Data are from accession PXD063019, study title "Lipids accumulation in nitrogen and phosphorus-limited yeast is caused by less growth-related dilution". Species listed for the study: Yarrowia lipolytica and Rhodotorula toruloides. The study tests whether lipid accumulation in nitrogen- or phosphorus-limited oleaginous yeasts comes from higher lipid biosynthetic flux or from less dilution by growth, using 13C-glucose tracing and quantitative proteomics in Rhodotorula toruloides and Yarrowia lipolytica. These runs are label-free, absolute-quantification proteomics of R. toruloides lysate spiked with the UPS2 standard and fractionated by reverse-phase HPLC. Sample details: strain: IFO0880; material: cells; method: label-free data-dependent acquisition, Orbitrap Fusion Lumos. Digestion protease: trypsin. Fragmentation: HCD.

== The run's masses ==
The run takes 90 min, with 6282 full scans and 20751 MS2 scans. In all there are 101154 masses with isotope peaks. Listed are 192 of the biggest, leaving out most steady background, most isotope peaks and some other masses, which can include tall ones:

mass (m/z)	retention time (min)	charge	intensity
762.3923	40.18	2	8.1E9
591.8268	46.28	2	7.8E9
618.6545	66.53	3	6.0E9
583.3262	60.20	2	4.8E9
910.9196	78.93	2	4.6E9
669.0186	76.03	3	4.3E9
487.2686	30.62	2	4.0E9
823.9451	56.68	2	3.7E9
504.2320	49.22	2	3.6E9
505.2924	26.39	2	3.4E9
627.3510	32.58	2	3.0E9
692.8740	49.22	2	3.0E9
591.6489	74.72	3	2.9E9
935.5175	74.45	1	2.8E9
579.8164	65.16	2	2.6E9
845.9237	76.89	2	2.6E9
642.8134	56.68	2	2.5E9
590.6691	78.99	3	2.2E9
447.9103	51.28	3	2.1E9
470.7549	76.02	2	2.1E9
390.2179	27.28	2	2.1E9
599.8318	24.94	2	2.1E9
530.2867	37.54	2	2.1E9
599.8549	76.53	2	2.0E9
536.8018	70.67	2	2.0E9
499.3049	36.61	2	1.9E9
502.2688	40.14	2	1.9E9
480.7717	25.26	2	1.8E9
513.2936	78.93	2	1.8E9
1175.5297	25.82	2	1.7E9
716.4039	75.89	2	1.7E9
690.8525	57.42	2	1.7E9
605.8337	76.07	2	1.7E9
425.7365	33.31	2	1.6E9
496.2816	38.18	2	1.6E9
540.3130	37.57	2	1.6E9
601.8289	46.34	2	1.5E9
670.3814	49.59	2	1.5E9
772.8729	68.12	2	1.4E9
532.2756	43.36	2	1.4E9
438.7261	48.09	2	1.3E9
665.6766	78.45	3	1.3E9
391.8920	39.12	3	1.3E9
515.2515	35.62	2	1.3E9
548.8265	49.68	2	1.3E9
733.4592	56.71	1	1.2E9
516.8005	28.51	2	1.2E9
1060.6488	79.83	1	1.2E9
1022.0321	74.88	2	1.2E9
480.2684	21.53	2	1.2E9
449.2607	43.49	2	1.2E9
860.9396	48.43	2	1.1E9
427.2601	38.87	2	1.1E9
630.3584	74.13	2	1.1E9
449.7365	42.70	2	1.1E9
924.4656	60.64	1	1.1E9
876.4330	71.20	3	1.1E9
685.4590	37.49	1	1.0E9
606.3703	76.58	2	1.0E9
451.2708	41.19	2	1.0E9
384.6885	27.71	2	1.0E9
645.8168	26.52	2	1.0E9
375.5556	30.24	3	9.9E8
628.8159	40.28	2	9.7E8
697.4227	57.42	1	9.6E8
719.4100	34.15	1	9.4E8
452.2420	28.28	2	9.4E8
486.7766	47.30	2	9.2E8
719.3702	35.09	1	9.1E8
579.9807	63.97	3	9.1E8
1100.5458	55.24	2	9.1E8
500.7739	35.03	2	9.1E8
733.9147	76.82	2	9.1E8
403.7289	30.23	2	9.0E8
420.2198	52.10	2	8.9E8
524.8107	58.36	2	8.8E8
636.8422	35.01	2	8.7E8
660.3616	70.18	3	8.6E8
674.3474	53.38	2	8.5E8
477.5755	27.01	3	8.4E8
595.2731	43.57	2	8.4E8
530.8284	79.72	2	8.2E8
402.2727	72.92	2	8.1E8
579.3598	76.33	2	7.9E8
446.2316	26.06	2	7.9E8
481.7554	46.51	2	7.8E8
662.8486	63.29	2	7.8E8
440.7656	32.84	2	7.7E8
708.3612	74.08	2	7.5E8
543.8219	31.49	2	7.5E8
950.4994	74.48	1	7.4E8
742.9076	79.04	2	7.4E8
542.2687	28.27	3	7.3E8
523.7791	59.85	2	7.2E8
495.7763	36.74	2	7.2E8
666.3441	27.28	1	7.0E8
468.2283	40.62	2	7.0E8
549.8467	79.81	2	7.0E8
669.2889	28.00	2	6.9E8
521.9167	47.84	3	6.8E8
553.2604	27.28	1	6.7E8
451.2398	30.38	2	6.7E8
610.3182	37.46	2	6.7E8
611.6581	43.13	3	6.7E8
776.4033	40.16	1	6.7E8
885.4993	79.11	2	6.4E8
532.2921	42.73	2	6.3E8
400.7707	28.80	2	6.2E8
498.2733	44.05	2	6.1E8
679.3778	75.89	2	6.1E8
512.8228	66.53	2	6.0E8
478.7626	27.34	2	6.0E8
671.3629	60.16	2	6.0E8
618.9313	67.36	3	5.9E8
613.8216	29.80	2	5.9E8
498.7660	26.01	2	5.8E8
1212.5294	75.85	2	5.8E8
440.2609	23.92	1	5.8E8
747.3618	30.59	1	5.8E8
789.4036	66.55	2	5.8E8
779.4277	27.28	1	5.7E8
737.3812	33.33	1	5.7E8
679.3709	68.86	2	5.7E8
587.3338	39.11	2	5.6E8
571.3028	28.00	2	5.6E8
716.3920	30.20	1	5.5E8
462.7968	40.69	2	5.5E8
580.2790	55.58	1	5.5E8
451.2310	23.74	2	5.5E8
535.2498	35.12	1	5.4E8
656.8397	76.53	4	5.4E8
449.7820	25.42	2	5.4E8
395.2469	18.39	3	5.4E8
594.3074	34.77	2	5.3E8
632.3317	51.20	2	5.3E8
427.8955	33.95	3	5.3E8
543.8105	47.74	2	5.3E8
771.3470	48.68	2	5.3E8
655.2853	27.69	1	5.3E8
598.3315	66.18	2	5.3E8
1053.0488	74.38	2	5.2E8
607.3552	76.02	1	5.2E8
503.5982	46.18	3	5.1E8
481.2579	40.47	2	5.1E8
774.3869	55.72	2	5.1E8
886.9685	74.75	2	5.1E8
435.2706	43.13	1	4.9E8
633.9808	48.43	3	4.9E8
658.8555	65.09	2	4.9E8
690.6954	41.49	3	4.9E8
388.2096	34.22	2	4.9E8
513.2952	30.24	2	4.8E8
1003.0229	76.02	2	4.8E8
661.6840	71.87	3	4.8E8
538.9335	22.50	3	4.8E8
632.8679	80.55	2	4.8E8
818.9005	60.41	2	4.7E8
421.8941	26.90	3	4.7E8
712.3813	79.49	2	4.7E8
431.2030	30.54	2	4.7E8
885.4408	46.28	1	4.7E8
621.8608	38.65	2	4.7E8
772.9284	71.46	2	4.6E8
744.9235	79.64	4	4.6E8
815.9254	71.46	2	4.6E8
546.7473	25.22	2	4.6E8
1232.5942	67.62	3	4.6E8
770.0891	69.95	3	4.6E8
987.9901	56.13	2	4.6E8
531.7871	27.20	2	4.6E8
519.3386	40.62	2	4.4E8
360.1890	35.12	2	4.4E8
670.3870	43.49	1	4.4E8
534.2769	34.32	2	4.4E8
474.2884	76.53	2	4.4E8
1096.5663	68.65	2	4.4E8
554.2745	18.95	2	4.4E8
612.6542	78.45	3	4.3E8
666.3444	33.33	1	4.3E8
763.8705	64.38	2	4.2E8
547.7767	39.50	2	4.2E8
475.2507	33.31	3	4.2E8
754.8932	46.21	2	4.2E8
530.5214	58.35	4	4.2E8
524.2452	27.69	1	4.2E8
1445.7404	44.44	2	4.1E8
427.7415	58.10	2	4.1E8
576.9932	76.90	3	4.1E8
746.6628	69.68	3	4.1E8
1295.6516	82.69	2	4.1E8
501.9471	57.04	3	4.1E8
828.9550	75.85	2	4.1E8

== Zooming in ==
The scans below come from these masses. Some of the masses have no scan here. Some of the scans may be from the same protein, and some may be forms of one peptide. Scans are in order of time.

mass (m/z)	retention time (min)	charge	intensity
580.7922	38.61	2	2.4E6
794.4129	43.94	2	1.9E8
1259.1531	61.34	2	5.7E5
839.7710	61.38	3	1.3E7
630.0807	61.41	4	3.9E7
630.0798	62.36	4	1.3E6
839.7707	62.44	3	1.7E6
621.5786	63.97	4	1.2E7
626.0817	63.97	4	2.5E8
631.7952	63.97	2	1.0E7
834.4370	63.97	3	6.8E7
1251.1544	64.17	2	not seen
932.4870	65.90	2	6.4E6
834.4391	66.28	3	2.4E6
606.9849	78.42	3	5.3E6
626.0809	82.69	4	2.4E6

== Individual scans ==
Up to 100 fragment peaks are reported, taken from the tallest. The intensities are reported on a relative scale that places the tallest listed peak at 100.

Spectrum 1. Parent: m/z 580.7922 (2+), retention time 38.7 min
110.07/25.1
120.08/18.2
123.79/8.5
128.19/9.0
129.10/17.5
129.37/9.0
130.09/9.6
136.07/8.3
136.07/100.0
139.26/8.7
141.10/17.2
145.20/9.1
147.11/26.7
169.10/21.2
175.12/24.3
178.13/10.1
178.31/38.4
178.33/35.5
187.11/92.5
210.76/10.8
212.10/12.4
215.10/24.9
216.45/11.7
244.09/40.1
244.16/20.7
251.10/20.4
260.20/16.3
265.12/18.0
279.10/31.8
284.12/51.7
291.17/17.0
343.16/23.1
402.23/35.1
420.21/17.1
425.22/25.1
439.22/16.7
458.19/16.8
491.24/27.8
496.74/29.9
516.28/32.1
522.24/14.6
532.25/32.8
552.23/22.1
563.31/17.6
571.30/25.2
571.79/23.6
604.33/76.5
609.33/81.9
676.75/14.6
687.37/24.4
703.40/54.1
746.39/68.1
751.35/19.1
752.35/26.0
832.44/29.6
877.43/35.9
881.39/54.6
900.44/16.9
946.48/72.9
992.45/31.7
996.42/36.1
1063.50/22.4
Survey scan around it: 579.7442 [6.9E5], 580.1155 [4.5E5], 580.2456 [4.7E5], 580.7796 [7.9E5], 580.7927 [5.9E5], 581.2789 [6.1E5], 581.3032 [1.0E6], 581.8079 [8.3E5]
Identified fragments: y1 +K 147.11, y3 +GS 291.17, y4 +E 420.21, y5 +A 491.24, y6 +I 604.33, y7 +V 703.40, y8 +E 832.44, y9 +N 946.48, b2 +DV 215.10, b4 +NE 458.19, y1-H2O 129.10, y1-NH3 130.09, a2 187.11, precursor-H2O++ 571.79, int. VNE 343.16
Candidate peptides:
1. DVNEVIAEGSK (confidence 99%)
Source protein: 60s Acidic ribosomal protein-domain containing protein (FGENESH: predicted gene_9.127, A0A0K3CKG0)

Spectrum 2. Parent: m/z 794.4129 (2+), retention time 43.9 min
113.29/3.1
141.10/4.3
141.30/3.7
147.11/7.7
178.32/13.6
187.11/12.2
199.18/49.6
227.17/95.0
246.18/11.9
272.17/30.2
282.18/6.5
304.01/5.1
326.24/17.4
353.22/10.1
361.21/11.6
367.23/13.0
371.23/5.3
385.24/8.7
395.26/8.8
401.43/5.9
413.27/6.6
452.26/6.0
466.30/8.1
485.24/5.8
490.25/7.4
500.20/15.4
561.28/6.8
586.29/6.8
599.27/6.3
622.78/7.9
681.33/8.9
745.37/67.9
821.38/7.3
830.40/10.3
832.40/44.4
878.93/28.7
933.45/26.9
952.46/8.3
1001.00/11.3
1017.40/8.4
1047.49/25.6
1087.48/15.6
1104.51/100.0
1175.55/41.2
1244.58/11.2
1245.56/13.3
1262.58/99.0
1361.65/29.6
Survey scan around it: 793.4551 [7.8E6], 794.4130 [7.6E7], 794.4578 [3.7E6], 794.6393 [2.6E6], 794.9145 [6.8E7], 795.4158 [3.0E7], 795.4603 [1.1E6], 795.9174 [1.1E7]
Identified fragments: y1 +K 147.11, y2 +V 246.18, y3 +D 361.21, y4 +E 490.25, y5 +A 561.28, y7 +PS 745.37, y8 +S 832.40, y9 +T 933.45, y10 +N 1047.49, y11 +G 1104.51, y12 +A 1175.55, y13 +S 1262.58, y14 +V 1361.65, y14++ 681.33, b2 +LL 227.17, b3 +V 326.24, b4 +S 413.27, y11-NH3 1087.48, y13-H2O 1244.58, y13-NH3 1245.56, y13-H2O++ 622.78, b4-H2O 395.26, b5-H2O 466.30, a2 199.18, int. VS 187.11, int. LVSA 371.23, int. PSAED 500.20
Candidate peptides:
1. LLVSAGNTSPSAEDVK (confidence 99%)
Source protein: 60s Acidic ribosomal protein-domain containing protein (FGENESH: predicted gene_9.127, A0A0K3CKG0)

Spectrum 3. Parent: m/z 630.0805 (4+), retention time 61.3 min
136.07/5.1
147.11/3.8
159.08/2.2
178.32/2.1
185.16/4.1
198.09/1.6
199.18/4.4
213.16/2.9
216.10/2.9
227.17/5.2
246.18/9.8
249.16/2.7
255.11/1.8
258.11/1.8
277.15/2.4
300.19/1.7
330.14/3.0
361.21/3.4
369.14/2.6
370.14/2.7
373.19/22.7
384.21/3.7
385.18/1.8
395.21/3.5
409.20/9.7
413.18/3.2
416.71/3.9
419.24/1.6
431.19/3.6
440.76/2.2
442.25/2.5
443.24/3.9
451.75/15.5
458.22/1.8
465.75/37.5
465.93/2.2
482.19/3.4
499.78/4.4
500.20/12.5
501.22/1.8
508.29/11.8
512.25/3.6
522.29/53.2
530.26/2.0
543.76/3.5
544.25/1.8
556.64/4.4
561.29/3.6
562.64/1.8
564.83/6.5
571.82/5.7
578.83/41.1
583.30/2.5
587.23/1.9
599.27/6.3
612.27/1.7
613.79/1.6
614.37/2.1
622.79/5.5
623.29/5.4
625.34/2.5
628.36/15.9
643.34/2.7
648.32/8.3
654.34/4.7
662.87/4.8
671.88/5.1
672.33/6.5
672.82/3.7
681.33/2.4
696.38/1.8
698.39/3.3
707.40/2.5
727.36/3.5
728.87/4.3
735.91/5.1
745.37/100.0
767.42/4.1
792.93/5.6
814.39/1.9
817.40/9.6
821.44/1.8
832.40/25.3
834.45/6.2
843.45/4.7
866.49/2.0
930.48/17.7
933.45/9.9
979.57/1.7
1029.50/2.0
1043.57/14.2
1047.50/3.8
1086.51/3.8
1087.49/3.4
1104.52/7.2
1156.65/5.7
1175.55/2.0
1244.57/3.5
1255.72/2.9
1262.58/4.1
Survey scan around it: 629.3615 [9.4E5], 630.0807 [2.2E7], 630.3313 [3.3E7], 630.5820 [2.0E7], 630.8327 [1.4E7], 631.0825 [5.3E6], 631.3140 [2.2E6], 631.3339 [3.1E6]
Against scan 2, this peptide measures about 929.48 Da heavier. Shared peaks include scan 2's y7, y8, y9, y10, y11, y12, y13 and y14++. Shifted by that mass: that scan's b2 to 1156.65 (b10 here), b3 to 1255.72 (b11 here).
Identified fragments: y1 +K 147.11, y2 +V 246.18, y3 +D 361.21, y5 +AE 561.29, y6 +S 648.32, y7 +P 745.37, y7++ 373.19, y8 +S 832.40, y8++ 416.71, y9 +T 933.45, y10 +N 1047.50, y11 +G 1104.52, y12 +A 1175.55, y13 +S 1262.58, y14++ +V 681.33, b5 583.30, b6 +A 654.34, b7 +Y 817.40, b7++ 409.20, b8 +L 930.48, b8++ 465.75, b9 +L 1043.57, b9++ 522.29, b10 +L 1156.65, b10++ 578.83, b11 +V 1255.72, b11++ 628.36, b12++ +S 671.88, b13++ +A 707.40, b14++ +G 735.91, b15++ +N 792.93, b16++ +T 843.45, b16+++ 562.64, y7-H2O 727.36, y8-H2O 814.39, y9-H2O++ 458.22, y11-H2O 1086.51, y11-NH3 1087.49, y11-H2O++ 543.76, y13-H2O 1244.57, y13-H2O++ 622.79, y13-NH3++ 623.29, y14-H2O++ 672.33, y14-NH3++ 672.82, y15-H2O++ 728.87, b8-CH4SO 866.49, b9-CH4SO 979.57, b12-H2O++ 662.87, b13-H2O++ 698.39, b16-H2O++ 834.45, int. SA 159.08, int. LV-CO 185.16, int. NT-H2O 198.09, int. LL-CO 199.18, int. LV 213.16, int. NT 216.10, int. LL 227.17, int. YL-CO 249.16, int. YL 277.15, int. LVS 300.19, int. SAGN 330.14, int. PSAED 500.20, imm. Y 136.07
Candidate peptides:
1. M[+15.9949]KHVAAYLLLVSAGNTSPSAEDVK (confidence 99%)
Source protein: 60s Acidic ribosomal protein-domain containing protein (FGENESH: predicted gene_9.127, A0A0K3CKG0)

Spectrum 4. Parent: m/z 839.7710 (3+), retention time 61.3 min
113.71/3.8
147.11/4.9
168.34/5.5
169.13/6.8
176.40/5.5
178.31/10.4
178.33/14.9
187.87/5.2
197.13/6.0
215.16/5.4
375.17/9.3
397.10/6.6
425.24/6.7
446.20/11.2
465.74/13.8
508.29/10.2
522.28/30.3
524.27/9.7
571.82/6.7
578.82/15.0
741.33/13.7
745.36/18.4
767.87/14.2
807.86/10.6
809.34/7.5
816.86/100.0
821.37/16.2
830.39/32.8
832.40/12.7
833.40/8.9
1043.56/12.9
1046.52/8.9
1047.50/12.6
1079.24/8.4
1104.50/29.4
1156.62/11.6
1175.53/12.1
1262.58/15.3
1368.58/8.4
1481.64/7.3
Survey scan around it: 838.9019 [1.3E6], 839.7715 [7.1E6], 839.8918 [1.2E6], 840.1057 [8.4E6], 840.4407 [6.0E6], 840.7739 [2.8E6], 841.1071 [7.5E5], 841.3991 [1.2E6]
The same neutral mass as scan 3, in a different charge state and at about the same time. Shared peaks include scan 3's b10++, y1, y7, y8, y10, y11, y12 and y13.
Identified fragments: y1 +K 147.11, y7 745.36, y8 +S 832.40, y10 +NT 1047.50, y11 +G 1104.50, y12 +A 1175.53, y13 +S 1262.58, b8++ 465.74, b9 +L 1043.56, b9++ 522.28, b10 +L 1156.62, b10++ 578.82
Candidate peptides:
1. M[+15.9949]KHVAAYLLLVSAGNTSPSAEDVK (confidence 90%)
Source protein: 60s Acidic ribosomal protein-domain containing protein (FGENESH: predicted gene_9.127, A0A0K3CKG0)

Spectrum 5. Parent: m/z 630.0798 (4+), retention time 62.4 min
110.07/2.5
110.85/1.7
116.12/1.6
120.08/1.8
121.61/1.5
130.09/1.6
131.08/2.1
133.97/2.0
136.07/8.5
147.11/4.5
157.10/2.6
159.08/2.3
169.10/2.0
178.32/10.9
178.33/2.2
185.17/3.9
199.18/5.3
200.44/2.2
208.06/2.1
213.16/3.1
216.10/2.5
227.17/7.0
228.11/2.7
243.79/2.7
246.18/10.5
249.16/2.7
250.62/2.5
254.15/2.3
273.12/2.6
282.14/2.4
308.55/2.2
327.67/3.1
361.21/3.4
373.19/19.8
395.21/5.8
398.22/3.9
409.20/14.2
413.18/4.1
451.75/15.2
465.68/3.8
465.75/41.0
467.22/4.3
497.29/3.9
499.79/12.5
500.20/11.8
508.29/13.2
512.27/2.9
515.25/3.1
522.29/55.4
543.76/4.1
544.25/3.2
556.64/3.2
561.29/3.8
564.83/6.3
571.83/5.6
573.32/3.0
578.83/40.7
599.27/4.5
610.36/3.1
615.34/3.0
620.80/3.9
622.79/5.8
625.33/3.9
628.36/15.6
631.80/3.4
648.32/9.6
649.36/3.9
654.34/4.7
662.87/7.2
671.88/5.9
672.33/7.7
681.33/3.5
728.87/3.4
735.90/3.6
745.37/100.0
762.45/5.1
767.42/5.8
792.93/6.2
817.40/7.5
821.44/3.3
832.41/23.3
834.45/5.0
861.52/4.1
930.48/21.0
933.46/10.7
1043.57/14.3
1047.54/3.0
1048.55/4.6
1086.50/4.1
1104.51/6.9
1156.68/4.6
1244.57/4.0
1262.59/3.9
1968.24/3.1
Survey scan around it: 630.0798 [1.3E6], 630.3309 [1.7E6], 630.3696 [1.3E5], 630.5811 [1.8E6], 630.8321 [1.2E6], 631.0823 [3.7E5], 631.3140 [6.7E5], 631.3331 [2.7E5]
The same neutral mass as scan 4, at another charge. Recurring here: that scan's b9, b9++, b10++, y1, y7, y8, y11 and y13.
Identified fragments: y1 +K 147.11, y2 +V 246.18, y3 +D 361.21, y5 +AE 561.29, y6 +S 648.32, y7 +P 745.37, y7++ 373.19, y8 +S 832.41, y9 +T 933.46, y9++ 467.22, y11 +GN 1104.51, y13 +SA 1262.59, y13++ 631.80, y14++ +V 681.33, b4 512.27, b6 +AA 654.34, b6++ 327.67, b7 +Y 817.40, b7++ 409.20, b8 +L 930.48, b8++ 465.75, b9 +L 1043.57, b9++ 522.29, b10 +L 1156.68, b10++ 578.83, b11++ +V 628.36, b12++ +S 671.88, b14++ +AG 735.90, b15++ +N 792.93, y1-NH3 130.09, y10-H2O++ 515.25, y11-H2O 1086.50, y11-H2O++ 543.76, y11-NH3++ 544.25, y13-H2O 1244.57, y13-H2O++ 622.79, y14-H2O++ 672.33, y15-H2O++ 728.87, b12-H2O++ 662.87, b16-H2O++ 834.45, int. SA-CO 131.08, int. SA 159.08, int. LV-CO 185.17, int. LL-CO 199.18, int. LV 213.16, int. NT 216.10, int. LL 227.17, int. GNT 273.12, int. PSAED 500.20, imm. H 110.07, imm. Y 136.07
Candidate peptides:
1. M[+15.9949]KHVAAYLLLVSAGNTSPSAEDVK (confidence 99%)
Source protein: 60s Acidic ribosomal protein-domain containing protein (FGENESH: predicted gene_9.127, A0A0K3CKG0)

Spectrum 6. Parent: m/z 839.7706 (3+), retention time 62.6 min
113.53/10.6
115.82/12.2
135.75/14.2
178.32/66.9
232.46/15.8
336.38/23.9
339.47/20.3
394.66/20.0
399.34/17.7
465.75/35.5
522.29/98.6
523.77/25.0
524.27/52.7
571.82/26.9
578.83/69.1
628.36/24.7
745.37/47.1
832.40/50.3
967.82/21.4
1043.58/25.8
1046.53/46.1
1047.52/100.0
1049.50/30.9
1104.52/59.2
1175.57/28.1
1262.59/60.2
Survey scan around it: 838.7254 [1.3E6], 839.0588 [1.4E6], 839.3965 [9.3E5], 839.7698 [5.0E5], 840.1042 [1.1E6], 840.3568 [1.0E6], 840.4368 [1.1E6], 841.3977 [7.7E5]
Same neutral mass as scan 5, at another charge and at about the same time. Recurring here: scan 5's b8++, b9++, b10++, b11++, y7, y8, y11 and y13.
Identified fragments: y7 745.37, y8 +S 832.40, y11 +GNT 1104.52, y13 +SA 1262.59, b8++ 465.75, b9++ +L 522.29, b10++ +L 578.83, b11++ +V 628.36
Candidate peptides:
1. M[+15.9949]KHVAAYLLLVSAGNTSPSAEDVK (confidence 90%)
Source protein: 60s Acidic ribosomal protein-domain containing protein (FGENESH: predicted gene_9.127, A0A0K3CKG0)

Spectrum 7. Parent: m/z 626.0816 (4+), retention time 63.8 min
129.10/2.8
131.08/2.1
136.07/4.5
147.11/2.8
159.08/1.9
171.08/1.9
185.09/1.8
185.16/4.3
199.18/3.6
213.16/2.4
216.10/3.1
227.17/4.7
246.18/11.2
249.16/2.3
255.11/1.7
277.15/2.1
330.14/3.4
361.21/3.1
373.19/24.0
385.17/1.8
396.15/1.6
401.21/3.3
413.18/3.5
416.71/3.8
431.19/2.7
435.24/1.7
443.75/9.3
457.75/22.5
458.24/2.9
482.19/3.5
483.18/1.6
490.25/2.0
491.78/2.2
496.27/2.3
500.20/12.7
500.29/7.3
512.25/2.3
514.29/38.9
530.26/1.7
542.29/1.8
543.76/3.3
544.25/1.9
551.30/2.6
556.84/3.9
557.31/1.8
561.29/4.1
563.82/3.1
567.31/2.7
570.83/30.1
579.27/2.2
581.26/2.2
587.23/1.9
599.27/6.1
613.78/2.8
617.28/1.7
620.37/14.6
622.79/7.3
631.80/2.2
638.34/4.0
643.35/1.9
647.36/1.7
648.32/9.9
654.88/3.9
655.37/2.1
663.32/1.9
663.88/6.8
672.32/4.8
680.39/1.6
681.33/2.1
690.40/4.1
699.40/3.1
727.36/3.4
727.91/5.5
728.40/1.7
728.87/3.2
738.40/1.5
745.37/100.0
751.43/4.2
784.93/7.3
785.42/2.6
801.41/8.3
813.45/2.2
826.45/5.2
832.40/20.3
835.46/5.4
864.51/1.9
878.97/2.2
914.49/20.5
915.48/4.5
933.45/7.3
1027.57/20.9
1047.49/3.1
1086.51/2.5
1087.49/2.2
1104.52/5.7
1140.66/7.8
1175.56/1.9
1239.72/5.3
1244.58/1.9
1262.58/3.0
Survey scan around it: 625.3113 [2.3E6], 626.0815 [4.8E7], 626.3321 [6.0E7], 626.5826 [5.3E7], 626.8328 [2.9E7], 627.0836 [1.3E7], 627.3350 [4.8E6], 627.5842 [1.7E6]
Against scan 6, this peptide measures about 15.99 Da lighter. Shared peaks include that scan's y7, y8, y11 and y13. Shifted by that mass, divided by the ion's charge: scan 6's b8++ to 457.75, b9++ to 514.29, b10++ to 570.83, b11++ to 620.37.
Identified fragments: y1 +K 147.11, y2 +V 246.18, y3 +D 361.21, y4 +E 490.25, y5 +A 561.29, y6 +S 648.32, y7 +P 745.37, y7++ 373.19, y8 +S 832.40, y8++ 416.71, y9 +T 933.45, y10 +N 1047.49, y11 +G 1104.52, y12 +A 1175.56, y13 +S 1262.58, y13++ 631.80, y14++ +V 681.33, b4 496.27, b5 +A 567.31, b6 +A 638.34, b7 +Y 801.41, b7++ 401.21, b8 +L 914.49, b8++ 457.75, b9 +L 1027.57, b9++ 514.29, b10 +L 1140.66, b10++ 570.83, b11 +V 1239.72, b11++ 620.37, b12++ +S 663.88, b13++ +A 699.40, b14++ +G 727.91, b15++ +N 784.93, b16++ +T 835.46, b16+++ 557.31, b17++ +S 878.97, y1-H2O 129.10, y7-H2O 727.36, y11-H2O 1086.51, y11-NH3 1087.49, y11-H2O++ 543.76, y11-NH3++ 544.25, y12-H2O++ 579.27, y13-H2O 1244.58, y13-H2O++ 622.79, y14-H2O++ 672.32, y15-H2O++ 728.87, b12-H2O++ 654.88, b12-NH3++ 655.37, b13-H2O++ 690.40, b16-H2O++ 826.45, int. SA-CO 131.08, int. SA 159.08, int. SP 185.09, int. LV-CO 185.16, int. LL-CO 199.18, int. LV 213.16, int. NT 216.10, int. LL 227.17, int. YL-CO 249.16, int. YL 277.15, int. SAGN 330.14, int. PSAE 385.17, int. PSAED 500.20, imm. Y 136.07
Candidate peptides:
1. MKHVAAYLLLVSAGNTSPSAEDVK (confidence 99%)
Source protein: 60s Acidic ribosomal protein-domain containing protein (FGENESH: predicted gene_9.127, A0A0K3CKG0)

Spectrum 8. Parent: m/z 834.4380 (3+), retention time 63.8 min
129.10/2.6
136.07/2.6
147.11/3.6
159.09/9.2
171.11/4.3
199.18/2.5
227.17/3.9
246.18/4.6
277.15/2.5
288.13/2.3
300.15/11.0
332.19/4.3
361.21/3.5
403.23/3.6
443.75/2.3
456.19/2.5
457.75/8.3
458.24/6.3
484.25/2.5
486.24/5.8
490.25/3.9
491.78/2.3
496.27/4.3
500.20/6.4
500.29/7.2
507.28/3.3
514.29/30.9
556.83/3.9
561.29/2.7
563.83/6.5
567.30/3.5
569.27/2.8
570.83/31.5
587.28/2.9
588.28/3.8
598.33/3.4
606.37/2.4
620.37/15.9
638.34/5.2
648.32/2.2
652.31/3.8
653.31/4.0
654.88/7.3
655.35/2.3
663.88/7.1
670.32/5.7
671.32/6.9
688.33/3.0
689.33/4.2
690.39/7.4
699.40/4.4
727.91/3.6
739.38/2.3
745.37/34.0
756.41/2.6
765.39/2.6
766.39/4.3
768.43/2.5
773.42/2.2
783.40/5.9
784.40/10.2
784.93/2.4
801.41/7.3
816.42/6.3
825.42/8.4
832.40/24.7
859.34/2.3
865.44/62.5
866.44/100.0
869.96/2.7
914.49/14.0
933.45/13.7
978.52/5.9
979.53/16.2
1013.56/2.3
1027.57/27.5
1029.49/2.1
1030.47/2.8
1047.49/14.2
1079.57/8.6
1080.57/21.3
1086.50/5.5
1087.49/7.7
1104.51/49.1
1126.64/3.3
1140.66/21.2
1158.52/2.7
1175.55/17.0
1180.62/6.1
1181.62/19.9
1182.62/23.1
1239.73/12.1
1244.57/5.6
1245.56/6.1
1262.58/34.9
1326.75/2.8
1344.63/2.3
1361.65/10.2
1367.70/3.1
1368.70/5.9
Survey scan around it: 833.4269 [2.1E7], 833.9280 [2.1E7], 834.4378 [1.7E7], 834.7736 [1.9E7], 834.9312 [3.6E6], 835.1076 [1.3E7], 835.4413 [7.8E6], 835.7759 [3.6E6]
The same neutral mass as scan 7, in a different charge state and at about the same time. Shared peaks include that scan's y6, y7, y8, y9, y10, y11, y12 and y13.
Identified fragments: y1 +K 147.11, y2 +V 246.18, y3 +D 361.21, y4 +E 490.25, y5 +A 561.29, y6 +S 648.32, y7 +P 745.37, y8 +S 832.40, y9 +T 933.45, y10 +N 1047.49, y11 +G 1104.51, y12 +A 1175.55, y12++ 588.28, y13 +S 1262.58, y14 +V 1361.65, b4 496.27, b5 +A 567.30, b6 +A 638.34, b7 +Y 801.41, b8 +L 914.49, b8++ 457.75, b9 +L 1027.57, b9++ 514.29, b10 +L 1140.66, b10++ 570.83, b11 +V 1239.73, b11++ 620.37, b12 +S 1326.75, b12++ 663.88, b13++ +A 699.40, b14++ +G 727.91, b15++ +N 784.93, y1-H2O 129.10, y10-H2O 1029.49, y10-NH3 1030.47, y11-H2O 1086.50, y11-NH3 1087.49, y12-NH3 1158.52, y13-H2O 1244.57, y13-NH3 1245.56, y14-NH3 1344.63, b7-H2O 783.40, b12-H2O++ 654.88, b13-H2O++ 690.39, b17-H2O++ 869.96, a7 773.42, int. LL-CO 199.18, int. LL 227.17, int. YL 277.15, imm. Y 136.07
Candidate peptides:
1. MKHVAAYLLLVSAGNTSPSAEDVK (confidence 99%)
Source protein: 60s Acidic ribosomal protein-domain containing protein (FGENESH: predicted gene_9.127, A0A0K3CKG0)
Looks chimeric with: LGEWTTIPTTYAGGAK (2+), giving b2 171.11, b3 300.15, y4 332.19, y5 403.23, b4 486.24, b6 688.33, y9 865.44, y10 978.52, y11 1079.57, y12 1180.62

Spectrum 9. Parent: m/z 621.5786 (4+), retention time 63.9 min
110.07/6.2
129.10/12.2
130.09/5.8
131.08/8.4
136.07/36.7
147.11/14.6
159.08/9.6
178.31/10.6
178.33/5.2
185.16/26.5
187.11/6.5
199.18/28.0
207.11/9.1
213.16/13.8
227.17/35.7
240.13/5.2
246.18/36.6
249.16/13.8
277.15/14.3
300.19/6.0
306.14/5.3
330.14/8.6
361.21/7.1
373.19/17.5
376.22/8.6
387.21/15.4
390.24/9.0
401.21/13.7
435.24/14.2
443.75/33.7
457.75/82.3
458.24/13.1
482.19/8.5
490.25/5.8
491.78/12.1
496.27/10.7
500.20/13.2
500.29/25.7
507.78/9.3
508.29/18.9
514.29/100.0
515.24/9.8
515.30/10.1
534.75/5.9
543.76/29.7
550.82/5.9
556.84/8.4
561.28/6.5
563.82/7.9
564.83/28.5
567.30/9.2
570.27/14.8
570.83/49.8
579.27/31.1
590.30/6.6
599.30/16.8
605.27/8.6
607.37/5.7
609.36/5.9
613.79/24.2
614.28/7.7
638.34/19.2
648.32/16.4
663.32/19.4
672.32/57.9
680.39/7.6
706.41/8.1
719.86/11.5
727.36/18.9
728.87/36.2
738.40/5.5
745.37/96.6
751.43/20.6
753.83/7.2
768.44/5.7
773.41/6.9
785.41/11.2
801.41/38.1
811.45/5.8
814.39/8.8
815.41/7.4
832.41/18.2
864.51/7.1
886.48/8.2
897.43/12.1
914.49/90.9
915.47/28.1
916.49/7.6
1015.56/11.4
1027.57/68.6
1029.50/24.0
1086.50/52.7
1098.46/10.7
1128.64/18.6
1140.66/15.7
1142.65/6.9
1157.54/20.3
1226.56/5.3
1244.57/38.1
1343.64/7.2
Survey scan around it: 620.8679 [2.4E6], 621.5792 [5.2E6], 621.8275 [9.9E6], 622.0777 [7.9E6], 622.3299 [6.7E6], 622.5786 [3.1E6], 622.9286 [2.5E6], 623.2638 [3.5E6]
Relative to scan 8, this peptide measures about 18.01 Da lighter. Recurring here: scan 8's y1, y2, y3, y4, y5, y6, y7 and y8. Moved by the same mass, divided by the ion's charge: that scan's y11 to 1086.50, y12 to 1157.54, y12++ to 579.27, y13 to 1244.57, y14 to 1343.64.
Identified fragments: y1 +K 147.11, y2 +V 246.18, y3 +D 361.21, y4 +E 490.25, y5 +A 561.28, y6 +S 648.32, y7 +P 745.37, y7++ 373.19, y8 +S 832.41, y10++ +NT[-18.0106] 515.24, y11 +G 1086.50, y11++ 543.76, y12 +A 1157.54, y12++ 579.27, y13 +S 1244.57, y14 +V 1343.64, y14++ 672.32, y15++ +L 728.87, y16++ +L 785.41, b4 496.27, b5 +A 567.30, b6 +A 638.34, b7 +Y 801.41, b7++ 401.21, b8 +L 914.49, b8++ 457.75, b9 +L 1027.57, b9++ 514.29, b10 +L 1140.66, b10++ 570.83, y1-H2O 129.10, y1-NH3 130.09, y7-H2O 727.36, y8-H2O 814.39, y9-H2O 897.43, y11-H2O++ 534.75, y12-H2O++ 570.27, y13-H2O 1226.56, y13-H2O++ 613.79, y13-NH3++ 614.28, y14-H2O++ 663.32, y15-H2O++ 719.86, a7 773.41, int. SA-CO 131.08, int. SA 159.08, int. LV-CO 185.16, int. VS 187.11, int. LL-CO 199.18, int. LV 213.16, int. LL 227.17, int. YL-CO 249.16, int. YL 277.15, int. LVS 300.19, int. AAY 306.14, int. SAGN 330.14, int. YLL 390.24, int. PSAED 500.20, imm. H 110.07, imm. Y 136.07
Candidate peptides:
1. MKHVAAYLLLVSAGNT[-18.0106]SPSAEDVK (confidence 85%)
Source protein: 60s Acidic ribosomal protein-domain containing protein (FGENESH: predicted gene_9.127, A0A0K3CKG0)

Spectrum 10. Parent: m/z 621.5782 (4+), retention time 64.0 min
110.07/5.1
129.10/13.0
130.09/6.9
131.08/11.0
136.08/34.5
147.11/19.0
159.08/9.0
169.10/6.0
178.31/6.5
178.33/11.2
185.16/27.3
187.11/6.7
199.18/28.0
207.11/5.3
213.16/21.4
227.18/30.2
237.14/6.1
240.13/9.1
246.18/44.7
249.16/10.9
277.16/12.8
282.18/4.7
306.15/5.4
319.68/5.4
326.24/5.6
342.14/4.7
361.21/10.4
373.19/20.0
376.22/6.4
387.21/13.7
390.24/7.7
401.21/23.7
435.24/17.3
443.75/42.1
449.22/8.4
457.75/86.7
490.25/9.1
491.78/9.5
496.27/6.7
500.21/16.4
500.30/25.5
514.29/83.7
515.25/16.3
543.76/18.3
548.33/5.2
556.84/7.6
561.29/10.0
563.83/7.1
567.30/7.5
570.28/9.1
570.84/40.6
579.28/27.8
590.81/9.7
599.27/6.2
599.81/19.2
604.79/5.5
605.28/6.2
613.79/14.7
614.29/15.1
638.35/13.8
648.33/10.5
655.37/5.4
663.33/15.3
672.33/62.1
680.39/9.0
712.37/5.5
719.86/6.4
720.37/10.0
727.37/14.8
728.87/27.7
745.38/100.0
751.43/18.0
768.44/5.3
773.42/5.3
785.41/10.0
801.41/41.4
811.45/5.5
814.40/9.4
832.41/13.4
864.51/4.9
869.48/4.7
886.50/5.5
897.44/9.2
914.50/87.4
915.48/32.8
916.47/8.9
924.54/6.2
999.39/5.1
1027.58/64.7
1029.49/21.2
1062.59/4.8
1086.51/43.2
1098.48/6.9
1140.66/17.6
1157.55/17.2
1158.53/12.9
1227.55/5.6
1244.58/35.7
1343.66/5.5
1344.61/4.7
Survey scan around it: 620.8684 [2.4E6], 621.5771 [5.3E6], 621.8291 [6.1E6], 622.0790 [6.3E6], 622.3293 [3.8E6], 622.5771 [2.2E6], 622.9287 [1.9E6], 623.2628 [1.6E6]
Same precursor as scan 9 and at about the same time. Recurring here: scan 9's y11++, y12, y12++, y13, y14, y14++, y15++ and y16++.
Identified fragments: y1 +K 147.11, y2 +V 246.18, y3 +D 361.21, y4 +E 490.25, y5 +A 561.29, y6 +S 648.33, y7 +P 745.38, y7++ 373.19, y8 +S 832.41, y10 +NT[-18.0106] 1029.49, y10++ 515.25, y11 +G 1086.51, y11++ 543.76, y12 +A 1157.55, y12++ 579.28, y13 +S 1244.58, y14 +V 1343.66, y14++ 672.33, y15++ +L 728.87, y16++ +L 785.41, b4 496.27, b5 +A 567.30, b6 +A 638.35, b6++ 319.68, b7 +Y 801.41, b7++ 401.21, b8 +L 914.50, b8++ 457.75, b9 +L 1027.58, b9++ 514.29, b10 +L 1140.66, b10++ 570.84, y1-H2O 129.10, y1-NH3 130.09, y7-H2O 727.37, y8-H2O 814.40, y9-H2O 897.44, y9-H2O++ 449.22, y12-H2O++ 570.28, y13-NH3 1227.55, y13-H2O++ 613.79, y13-NH3++ 614.29, y14-H2O++ 663.33, y15-H2O++ 719.86, b12-NH3++ 655.37, a7 773.42, a8 886.50, int. SA-CO 131.08, int. SA 159.08, int. VS-H2O 169.10, int. LV-CO 185.16, int. VS 187.11, int. LL-CO 199.18, int. LV 213.16, int. LL 227.18, int. HV 237.14, int. YL-CO 249.16, int. YL 277.16, int. AAY 306.15, int. LLV 326.24, int. GNT[-18.0106]S 342.14, int. YLL 390.24, int. PSAEDV 599.27, imm. H 110.07, imm. Y 136.08, y15-H2O++ iso1 720.37
Candidate peptides:
1. MKHVAAYLLLVSAGNT[-18.0106]SPSAEDVK (confidence 85%)
Source protein: 60s Acidic ribosomal protein-domain containing protein (FGENESH: predicted gene_9.127, A0A0K3CKG0)

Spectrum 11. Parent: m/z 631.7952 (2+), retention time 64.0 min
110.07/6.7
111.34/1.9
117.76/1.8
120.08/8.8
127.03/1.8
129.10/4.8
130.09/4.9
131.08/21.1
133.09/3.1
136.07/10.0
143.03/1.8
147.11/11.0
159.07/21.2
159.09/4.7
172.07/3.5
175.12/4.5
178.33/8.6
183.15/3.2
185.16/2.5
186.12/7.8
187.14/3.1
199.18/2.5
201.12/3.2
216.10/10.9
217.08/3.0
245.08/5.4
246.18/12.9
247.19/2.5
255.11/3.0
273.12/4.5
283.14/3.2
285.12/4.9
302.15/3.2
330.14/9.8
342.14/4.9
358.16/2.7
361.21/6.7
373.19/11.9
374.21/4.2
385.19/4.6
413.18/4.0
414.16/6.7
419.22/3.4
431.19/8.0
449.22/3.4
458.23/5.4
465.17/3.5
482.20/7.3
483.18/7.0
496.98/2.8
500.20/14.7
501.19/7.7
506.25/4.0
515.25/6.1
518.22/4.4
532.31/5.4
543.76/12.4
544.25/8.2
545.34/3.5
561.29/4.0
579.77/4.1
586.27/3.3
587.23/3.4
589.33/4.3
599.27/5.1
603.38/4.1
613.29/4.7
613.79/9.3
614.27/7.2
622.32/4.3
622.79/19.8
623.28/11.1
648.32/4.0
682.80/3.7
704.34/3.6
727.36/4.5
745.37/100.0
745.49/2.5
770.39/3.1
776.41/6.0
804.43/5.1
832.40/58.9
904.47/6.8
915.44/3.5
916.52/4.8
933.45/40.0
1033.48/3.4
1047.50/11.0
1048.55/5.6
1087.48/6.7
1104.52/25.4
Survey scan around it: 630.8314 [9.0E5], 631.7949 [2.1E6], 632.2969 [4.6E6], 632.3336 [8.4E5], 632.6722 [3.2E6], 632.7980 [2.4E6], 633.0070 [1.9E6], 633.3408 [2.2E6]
Relative to scan 2, the neutral mass is about 325.24 Da lighter. The peaks in common include that scan's y2, y3, y5, y7, y8, y9, y10 and y11.
Identified fragments: y1 +K 147.11, y2 +V 246.18, y3 +D 361.21, y5 +AE 561.29, y6 +S 648.32, y7 +P 745.37, y7++ 373.19, y8 +S 832.40, y9 +T 933.45, y10 +N 1047.50, y11 +G 1104.52, b2 +SA 159.07, b3 +G 216.10, b4 +N 330.14, b5 +T 431.19, b6 +S 518.22, y1-H2O 129.10, y1-NH3 130.09, y5-NH3 544.25, y7-H2O 727.36, y9-H2O 915.44, y9-H2O++ 458.23, y10-H2O++ 515.25, y11-NH3 1087.48, y11-H2O++ 543.76, y12-NH3++ 579.77, b5-H2O 413.18, b5-NH3 414.16, b6-H2O 500.20, b6-NH3 501.19, a2 131.08, a4 302.15, precursor-H2O++ 622.79, precursor-NH3++ 623.28, int. GN 172.07, int. ED-CO 217.08, int. ED 245.08, int. GNT-H2O 255.11, int. GNT 273.12
Candidate peptides:
1. SAGNTSPSAEDVK (confidence 99%)
Source protein: 60s Acidic ribosomal protein-domain containing protein (FGENESH: predicted gene_9.127, A0A0K3CKG0)

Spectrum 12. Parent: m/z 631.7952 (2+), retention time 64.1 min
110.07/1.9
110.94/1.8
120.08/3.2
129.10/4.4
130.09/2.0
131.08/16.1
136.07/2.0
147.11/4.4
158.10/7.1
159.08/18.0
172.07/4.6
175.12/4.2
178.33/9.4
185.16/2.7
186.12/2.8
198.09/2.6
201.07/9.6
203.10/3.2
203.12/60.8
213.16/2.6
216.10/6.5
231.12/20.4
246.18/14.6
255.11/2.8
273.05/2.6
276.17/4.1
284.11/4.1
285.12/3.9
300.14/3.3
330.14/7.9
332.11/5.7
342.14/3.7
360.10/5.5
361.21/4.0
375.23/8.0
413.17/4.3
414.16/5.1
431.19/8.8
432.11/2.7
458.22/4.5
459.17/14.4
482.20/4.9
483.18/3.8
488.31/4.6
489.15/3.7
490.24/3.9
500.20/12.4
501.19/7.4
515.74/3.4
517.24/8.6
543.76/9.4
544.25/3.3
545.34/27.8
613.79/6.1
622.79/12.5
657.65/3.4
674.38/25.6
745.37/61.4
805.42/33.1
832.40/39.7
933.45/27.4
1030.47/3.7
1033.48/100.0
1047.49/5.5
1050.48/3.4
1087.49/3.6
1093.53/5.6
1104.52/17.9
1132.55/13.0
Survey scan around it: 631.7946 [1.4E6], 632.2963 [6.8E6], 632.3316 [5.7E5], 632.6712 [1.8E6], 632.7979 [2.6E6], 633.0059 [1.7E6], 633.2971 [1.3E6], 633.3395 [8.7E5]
The same precursor as scan 11 and at about the same time. Shared peaks include that scan's y1, y2, y3, y7, y8, y9, y10 and y11.
Identified fragments: y1 +K 147.11, y2 +V 246.18, y3 +D 361.21, y4 +E 490.24, y7 +PSA 745.37, y8 +S 832.40, y9 +T 933.45, y10 +N 1047.49, y11 +G 1104.52, b2 +SA 159.08, b3 +G 216.10, b4 +N 330.14, b5 +T 431.19, y1-H2O 129.10, y1-NH3 130.09, y9-H2O++ 458.22, y10-NH3 1030.47, y10-NH3++ 515.74, y11-NH3 1087.49, y11-H2O++ 543.76, y11-NH3++ 544.25, b3-H2O 198.09, b5-H2O 413.17, b5-NH3 414.16, b6-H2O 500.20, b6-NH3 501.19, a2 131.08, precursor-H2O++ 622.79, int. GN 172.07
Candidate peptides:
1. SAGNTSPSAEDVK (confidence 99%)
Source protein: 60s Acidic ribosomal protein-domain containing protein (FGENESH: predicted gene_9.127, A0A0K3CKG0)

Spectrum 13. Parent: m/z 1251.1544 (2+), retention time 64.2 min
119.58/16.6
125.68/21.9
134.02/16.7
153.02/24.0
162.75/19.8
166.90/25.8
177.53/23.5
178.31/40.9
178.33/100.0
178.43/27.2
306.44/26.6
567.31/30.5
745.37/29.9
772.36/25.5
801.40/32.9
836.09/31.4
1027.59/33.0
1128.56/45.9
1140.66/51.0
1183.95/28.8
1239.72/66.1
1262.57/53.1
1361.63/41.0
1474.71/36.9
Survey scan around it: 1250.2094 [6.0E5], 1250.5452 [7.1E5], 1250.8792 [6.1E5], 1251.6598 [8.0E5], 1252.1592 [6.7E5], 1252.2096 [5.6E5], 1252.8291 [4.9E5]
The same neutral mass as scan 8, at another charge and at about the same time. Recurring here: scan 8's b5, b7, b9, b10, b11, y7, y13 and y14.
Identified fragments: y7 745.37, y13 1262.57, y14 +V 1361.63, y15 +L 1474.71, b5 567.31, b7 +AY 801.40, b9 +LL 1027.59, b10 +L 1140.66, b11 +V 1239.72, b22++ 1128.56
Candidate peptides:
1. MKHVAAYLLLVSAGNTSPSAEDVK (confidence 90%)
Source protein: 60s Acidic ribosomal protein-domain containing protein (FGENESH: predicted gene_9.127, A0A0K3CKG0)

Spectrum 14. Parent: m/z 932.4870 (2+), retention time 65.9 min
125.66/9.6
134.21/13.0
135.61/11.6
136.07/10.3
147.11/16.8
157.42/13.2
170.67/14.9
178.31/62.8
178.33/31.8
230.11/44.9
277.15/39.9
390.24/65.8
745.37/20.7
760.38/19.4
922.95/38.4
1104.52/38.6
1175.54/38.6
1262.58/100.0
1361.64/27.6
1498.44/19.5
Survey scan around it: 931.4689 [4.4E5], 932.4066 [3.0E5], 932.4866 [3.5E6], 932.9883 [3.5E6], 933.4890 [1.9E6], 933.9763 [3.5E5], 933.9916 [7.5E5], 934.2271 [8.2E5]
Against scan 2, this peptide measures about 276.15 Da heavier. Recurring here: that scan's y1, y7, y11, y12, y13 and y14.
Identified fragments: y1 +K 147.11, y7 745.37, y11 1104.52, y12 +A 1175.54, y13 +S 1262.58, y14 +V 1361.64, b2 +YL 277.15, b3 +L 390.24, imm. Y 136.07
Candidate peptides:
1. YLLLVSAGNTSPSAEDVK (confidence 90%)
Source protein: 60s Acidic ribosomal protein-domain containing protein (FGENESH: predicted gene_9.127, A0A0K3CKG0)

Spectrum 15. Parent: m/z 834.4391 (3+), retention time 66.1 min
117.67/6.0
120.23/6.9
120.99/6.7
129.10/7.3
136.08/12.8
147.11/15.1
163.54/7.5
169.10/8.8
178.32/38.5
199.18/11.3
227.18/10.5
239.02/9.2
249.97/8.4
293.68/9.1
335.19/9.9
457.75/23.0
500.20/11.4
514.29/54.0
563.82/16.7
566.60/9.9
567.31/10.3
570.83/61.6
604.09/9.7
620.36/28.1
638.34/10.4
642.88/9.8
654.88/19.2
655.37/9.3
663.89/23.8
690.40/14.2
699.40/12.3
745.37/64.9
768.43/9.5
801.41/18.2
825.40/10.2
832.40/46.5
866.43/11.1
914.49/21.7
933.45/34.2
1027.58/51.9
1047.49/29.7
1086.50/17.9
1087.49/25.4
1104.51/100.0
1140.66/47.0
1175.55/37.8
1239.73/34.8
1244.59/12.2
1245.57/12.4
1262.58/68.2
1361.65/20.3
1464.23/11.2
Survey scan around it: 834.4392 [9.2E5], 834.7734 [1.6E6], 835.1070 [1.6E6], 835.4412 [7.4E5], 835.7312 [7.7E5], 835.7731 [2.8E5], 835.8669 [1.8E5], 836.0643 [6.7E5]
The same neutral mass as scan 13, at another charge, but 2 min later. The peaks in common include scan 13's b5, b7, b9, b10, b11, y7, y13 and y14.
Identified fragments: y1 +K 147.11, y7 745.37, y8 +S 832.40, y9 +T 933.45, y10 +N 1047.49, y11 +G 1104.51, y12 +A 1175.55, y13 +S 1262.58, y14 +V 1361.65, b5 567.31, b6 +A 638.34, b7 +Y 801.41, b8 +L 914.49, b8++ 457.75, b9 +L 1027.58, b9++ 514.29, b10 +L 1140.66, b10++ 570.83, b11 +V 1239.73, b11++ 620.36, b12++ +S 663.89, b13++ +A 699.40, y1-H2O 129.10, y11-H2O 1086.50, y11-NH3 1087.49, y13-NH3 1245.57, b12-H2O++ 654.88, b12-NH3++ 655.37, b13-H2O++ 690.40, int. LL-CO 199.18, int. LL 227.18, imm. Y 136.08
Candidate peptides:
1. MKHVAAYLLLVSAGNTSPSAEDVK (confidence 99%)
Source protein: 60s Acidic ribosomal protein-domain containing protein (FGENESH: predicted gene_9.127, A0A0K3CKG0)

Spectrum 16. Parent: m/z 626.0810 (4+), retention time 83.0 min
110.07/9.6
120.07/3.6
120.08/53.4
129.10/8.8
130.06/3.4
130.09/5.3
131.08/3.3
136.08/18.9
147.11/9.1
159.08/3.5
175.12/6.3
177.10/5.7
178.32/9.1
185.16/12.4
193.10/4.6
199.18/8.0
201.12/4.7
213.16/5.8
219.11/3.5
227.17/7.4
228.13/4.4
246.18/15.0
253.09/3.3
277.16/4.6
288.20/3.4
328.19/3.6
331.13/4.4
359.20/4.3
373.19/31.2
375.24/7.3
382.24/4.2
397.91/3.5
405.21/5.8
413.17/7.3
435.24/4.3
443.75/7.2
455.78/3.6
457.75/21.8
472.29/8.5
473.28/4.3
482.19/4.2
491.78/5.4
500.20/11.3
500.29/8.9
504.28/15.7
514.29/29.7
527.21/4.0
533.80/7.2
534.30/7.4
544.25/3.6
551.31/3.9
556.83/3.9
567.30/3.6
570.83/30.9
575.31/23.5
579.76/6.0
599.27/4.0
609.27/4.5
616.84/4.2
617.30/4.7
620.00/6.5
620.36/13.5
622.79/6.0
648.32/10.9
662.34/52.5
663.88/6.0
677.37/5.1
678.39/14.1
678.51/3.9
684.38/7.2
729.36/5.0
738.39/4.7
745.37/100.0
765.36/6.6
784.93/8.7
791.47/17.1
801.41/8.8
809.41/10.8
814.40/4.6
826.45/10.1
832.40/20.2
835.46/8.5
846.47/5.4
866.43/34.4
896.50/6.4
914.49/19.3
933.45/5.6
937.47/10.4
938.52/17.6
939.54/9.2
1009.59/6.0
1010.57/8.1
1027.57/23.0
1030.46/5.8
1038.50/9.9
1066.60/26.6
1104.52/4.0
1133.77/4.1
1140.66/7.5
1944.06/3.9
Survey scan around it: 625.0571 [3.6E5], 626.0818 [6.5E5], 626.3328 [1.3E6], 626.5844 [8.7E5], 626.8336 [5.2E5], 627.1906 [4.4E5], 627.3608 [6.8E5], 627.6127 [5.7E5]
Same neutral mass as scan 15, at another charge, but 17 min later. Shared peaks include scan 15's b10, b10++, b12++, y1, y7, y8, y9 and y11.
Identified fragments: y1 +K 147.11, y2 +V 246.18, y6 648.32, y7 +P 745.37, y7++ 373.19, y8 +S 832.40, y9 +T 933.45, y11 +GN 1104.52, b5 567.30, b7 +AY 801.41, b8 +L 914.49, b8++ 457.75, b9 +L 1027.57, b9++ 514.29, b10 +L 1140.66, b10++ 570.83, b12++ +VS 663.88, b15++ +AGN 784.93, b16++ +T 835.46, y1-H2O 129.10, y1-NH3 130.09, y8-H2O 814.40, y10-NH3 1030.46, y12-NH3++ 579.76, y13-H2O++ 622.79, y15-NH3++ 729.36, b16-H2O++ 826.45, int. SA-CO 131.08, int. SA 159.08, int. LV-CO 185.16, int. LL-CO 199.18, int. LV 213.16, int. LL 227.17, int. VAAY 405.21, int. PSAED 500.20, imm. H 110.07, imm. Y 136.08
Candidate peptides:
1. MKHVAAYLLLVSAGNTSPSAEDVK (confidence 99%)
Source protein: 60s Acidic ribosomal protein-domain containing protein (FGENESH: predicted gene_9.127, A0A0K3CKG0)

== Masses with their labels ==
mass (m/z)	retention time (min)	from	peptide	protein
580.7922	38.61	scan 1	DVNEVIAEGSK	60s Acidic ribosomal protein-domain containing protein (A0A0K3CKG0)
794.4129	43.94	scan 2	LLVSAGNTSPSAEDVK	60s Acidic ribosomal protein-domain containing protein (A0A0K3CKG0)
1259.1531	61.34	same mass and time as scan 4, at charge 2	M[+15.9949]KHVAAYLLLVSAGNTSPSAEDVK	60s Acidic ribosomal protein-domain containing protein (A0A0K3CKG0)
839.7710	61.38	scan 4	M[+15.9949]KHVAAYLLLVSAGNTSPSAEDVK	60s Acidic ribosomal protein-domain containing protein (A0A0K3CKG0)
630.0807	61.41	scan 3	M[+15.9949]KHVAAYLLLVSAGNTSPSAEDVK	60s Acidic ribosomal protein-domain containing protein (A0A0K3CKG0)
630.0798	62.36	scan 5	M[+15.9949]KHVAAYLLLVSAGNTSPSAEDVK	60s Acidic ribosomal protein-domain containing protein (A0A0K3CKG0)
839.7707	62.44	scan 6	M[+15.9949]KHVAAYLLLVSAGNTSPSAEDVK	60s Acidic ribosomal protein-domain containing protein (A0A0K3CKG0)
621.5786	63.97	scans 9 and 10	MKHVAAYLLLVSAGNT[-18.0106]SPSAEDVK	60s Acidic ribosomal protein-domain containing protein (A0A0K3CKG0)
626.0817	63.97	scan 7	MKHVAAYLLLVSAGNTSPSAEDVK	60s Acidic ribosomal protein-domain containing protein (A0A0K3CKG0)
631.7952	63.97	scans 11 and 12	SAGNTSPSAEDVK	60s Acidic ribosomal protein-domain containing protein (A0A0K3CKG0)
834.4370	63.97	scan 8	MKHVAAYLLLVSAGNTSPSAEDVK	60s Acidic ribosomal protein-domain containing protein (A0A0K3CKG0)
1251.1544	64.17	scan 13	MKHVAAYLLLVSAGNTSPSAEDVK	60s Acidic ribosomal protein-domain containing protein (A0A0K3CKG0)
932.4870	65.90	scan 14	YLLLVSAGNTSPSAEDVK	60s Acidic ribosomal protein-domain containing protein (A0A0K3CKG0)
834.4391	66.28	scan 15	MKHVAAYLLLVSAGNTSPSAEDVK	60s Acidic ribosomal protein-domain containing protein (A0A0K3CKG0)
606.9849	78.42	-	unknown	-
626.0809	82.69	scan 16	MKHVAAYLLLVSAGNTSPSAEDVK	60s Acidic ribosomal protein-domain containing protein (A0A0K3CKG0)

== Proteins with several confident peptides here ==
- Scans 1, 2, 3, 4, 5, 6, 7, 8, 9, 10, 11, 12, 13, 14, 15 and 16: 5 peptides of 60s Acidic ribosomal protein-domain containing protein (FGENESH: predicted gene_9.127, A0A0K3CKG0). These scans cover residues 1-24 and 50-60 of its 110 residues.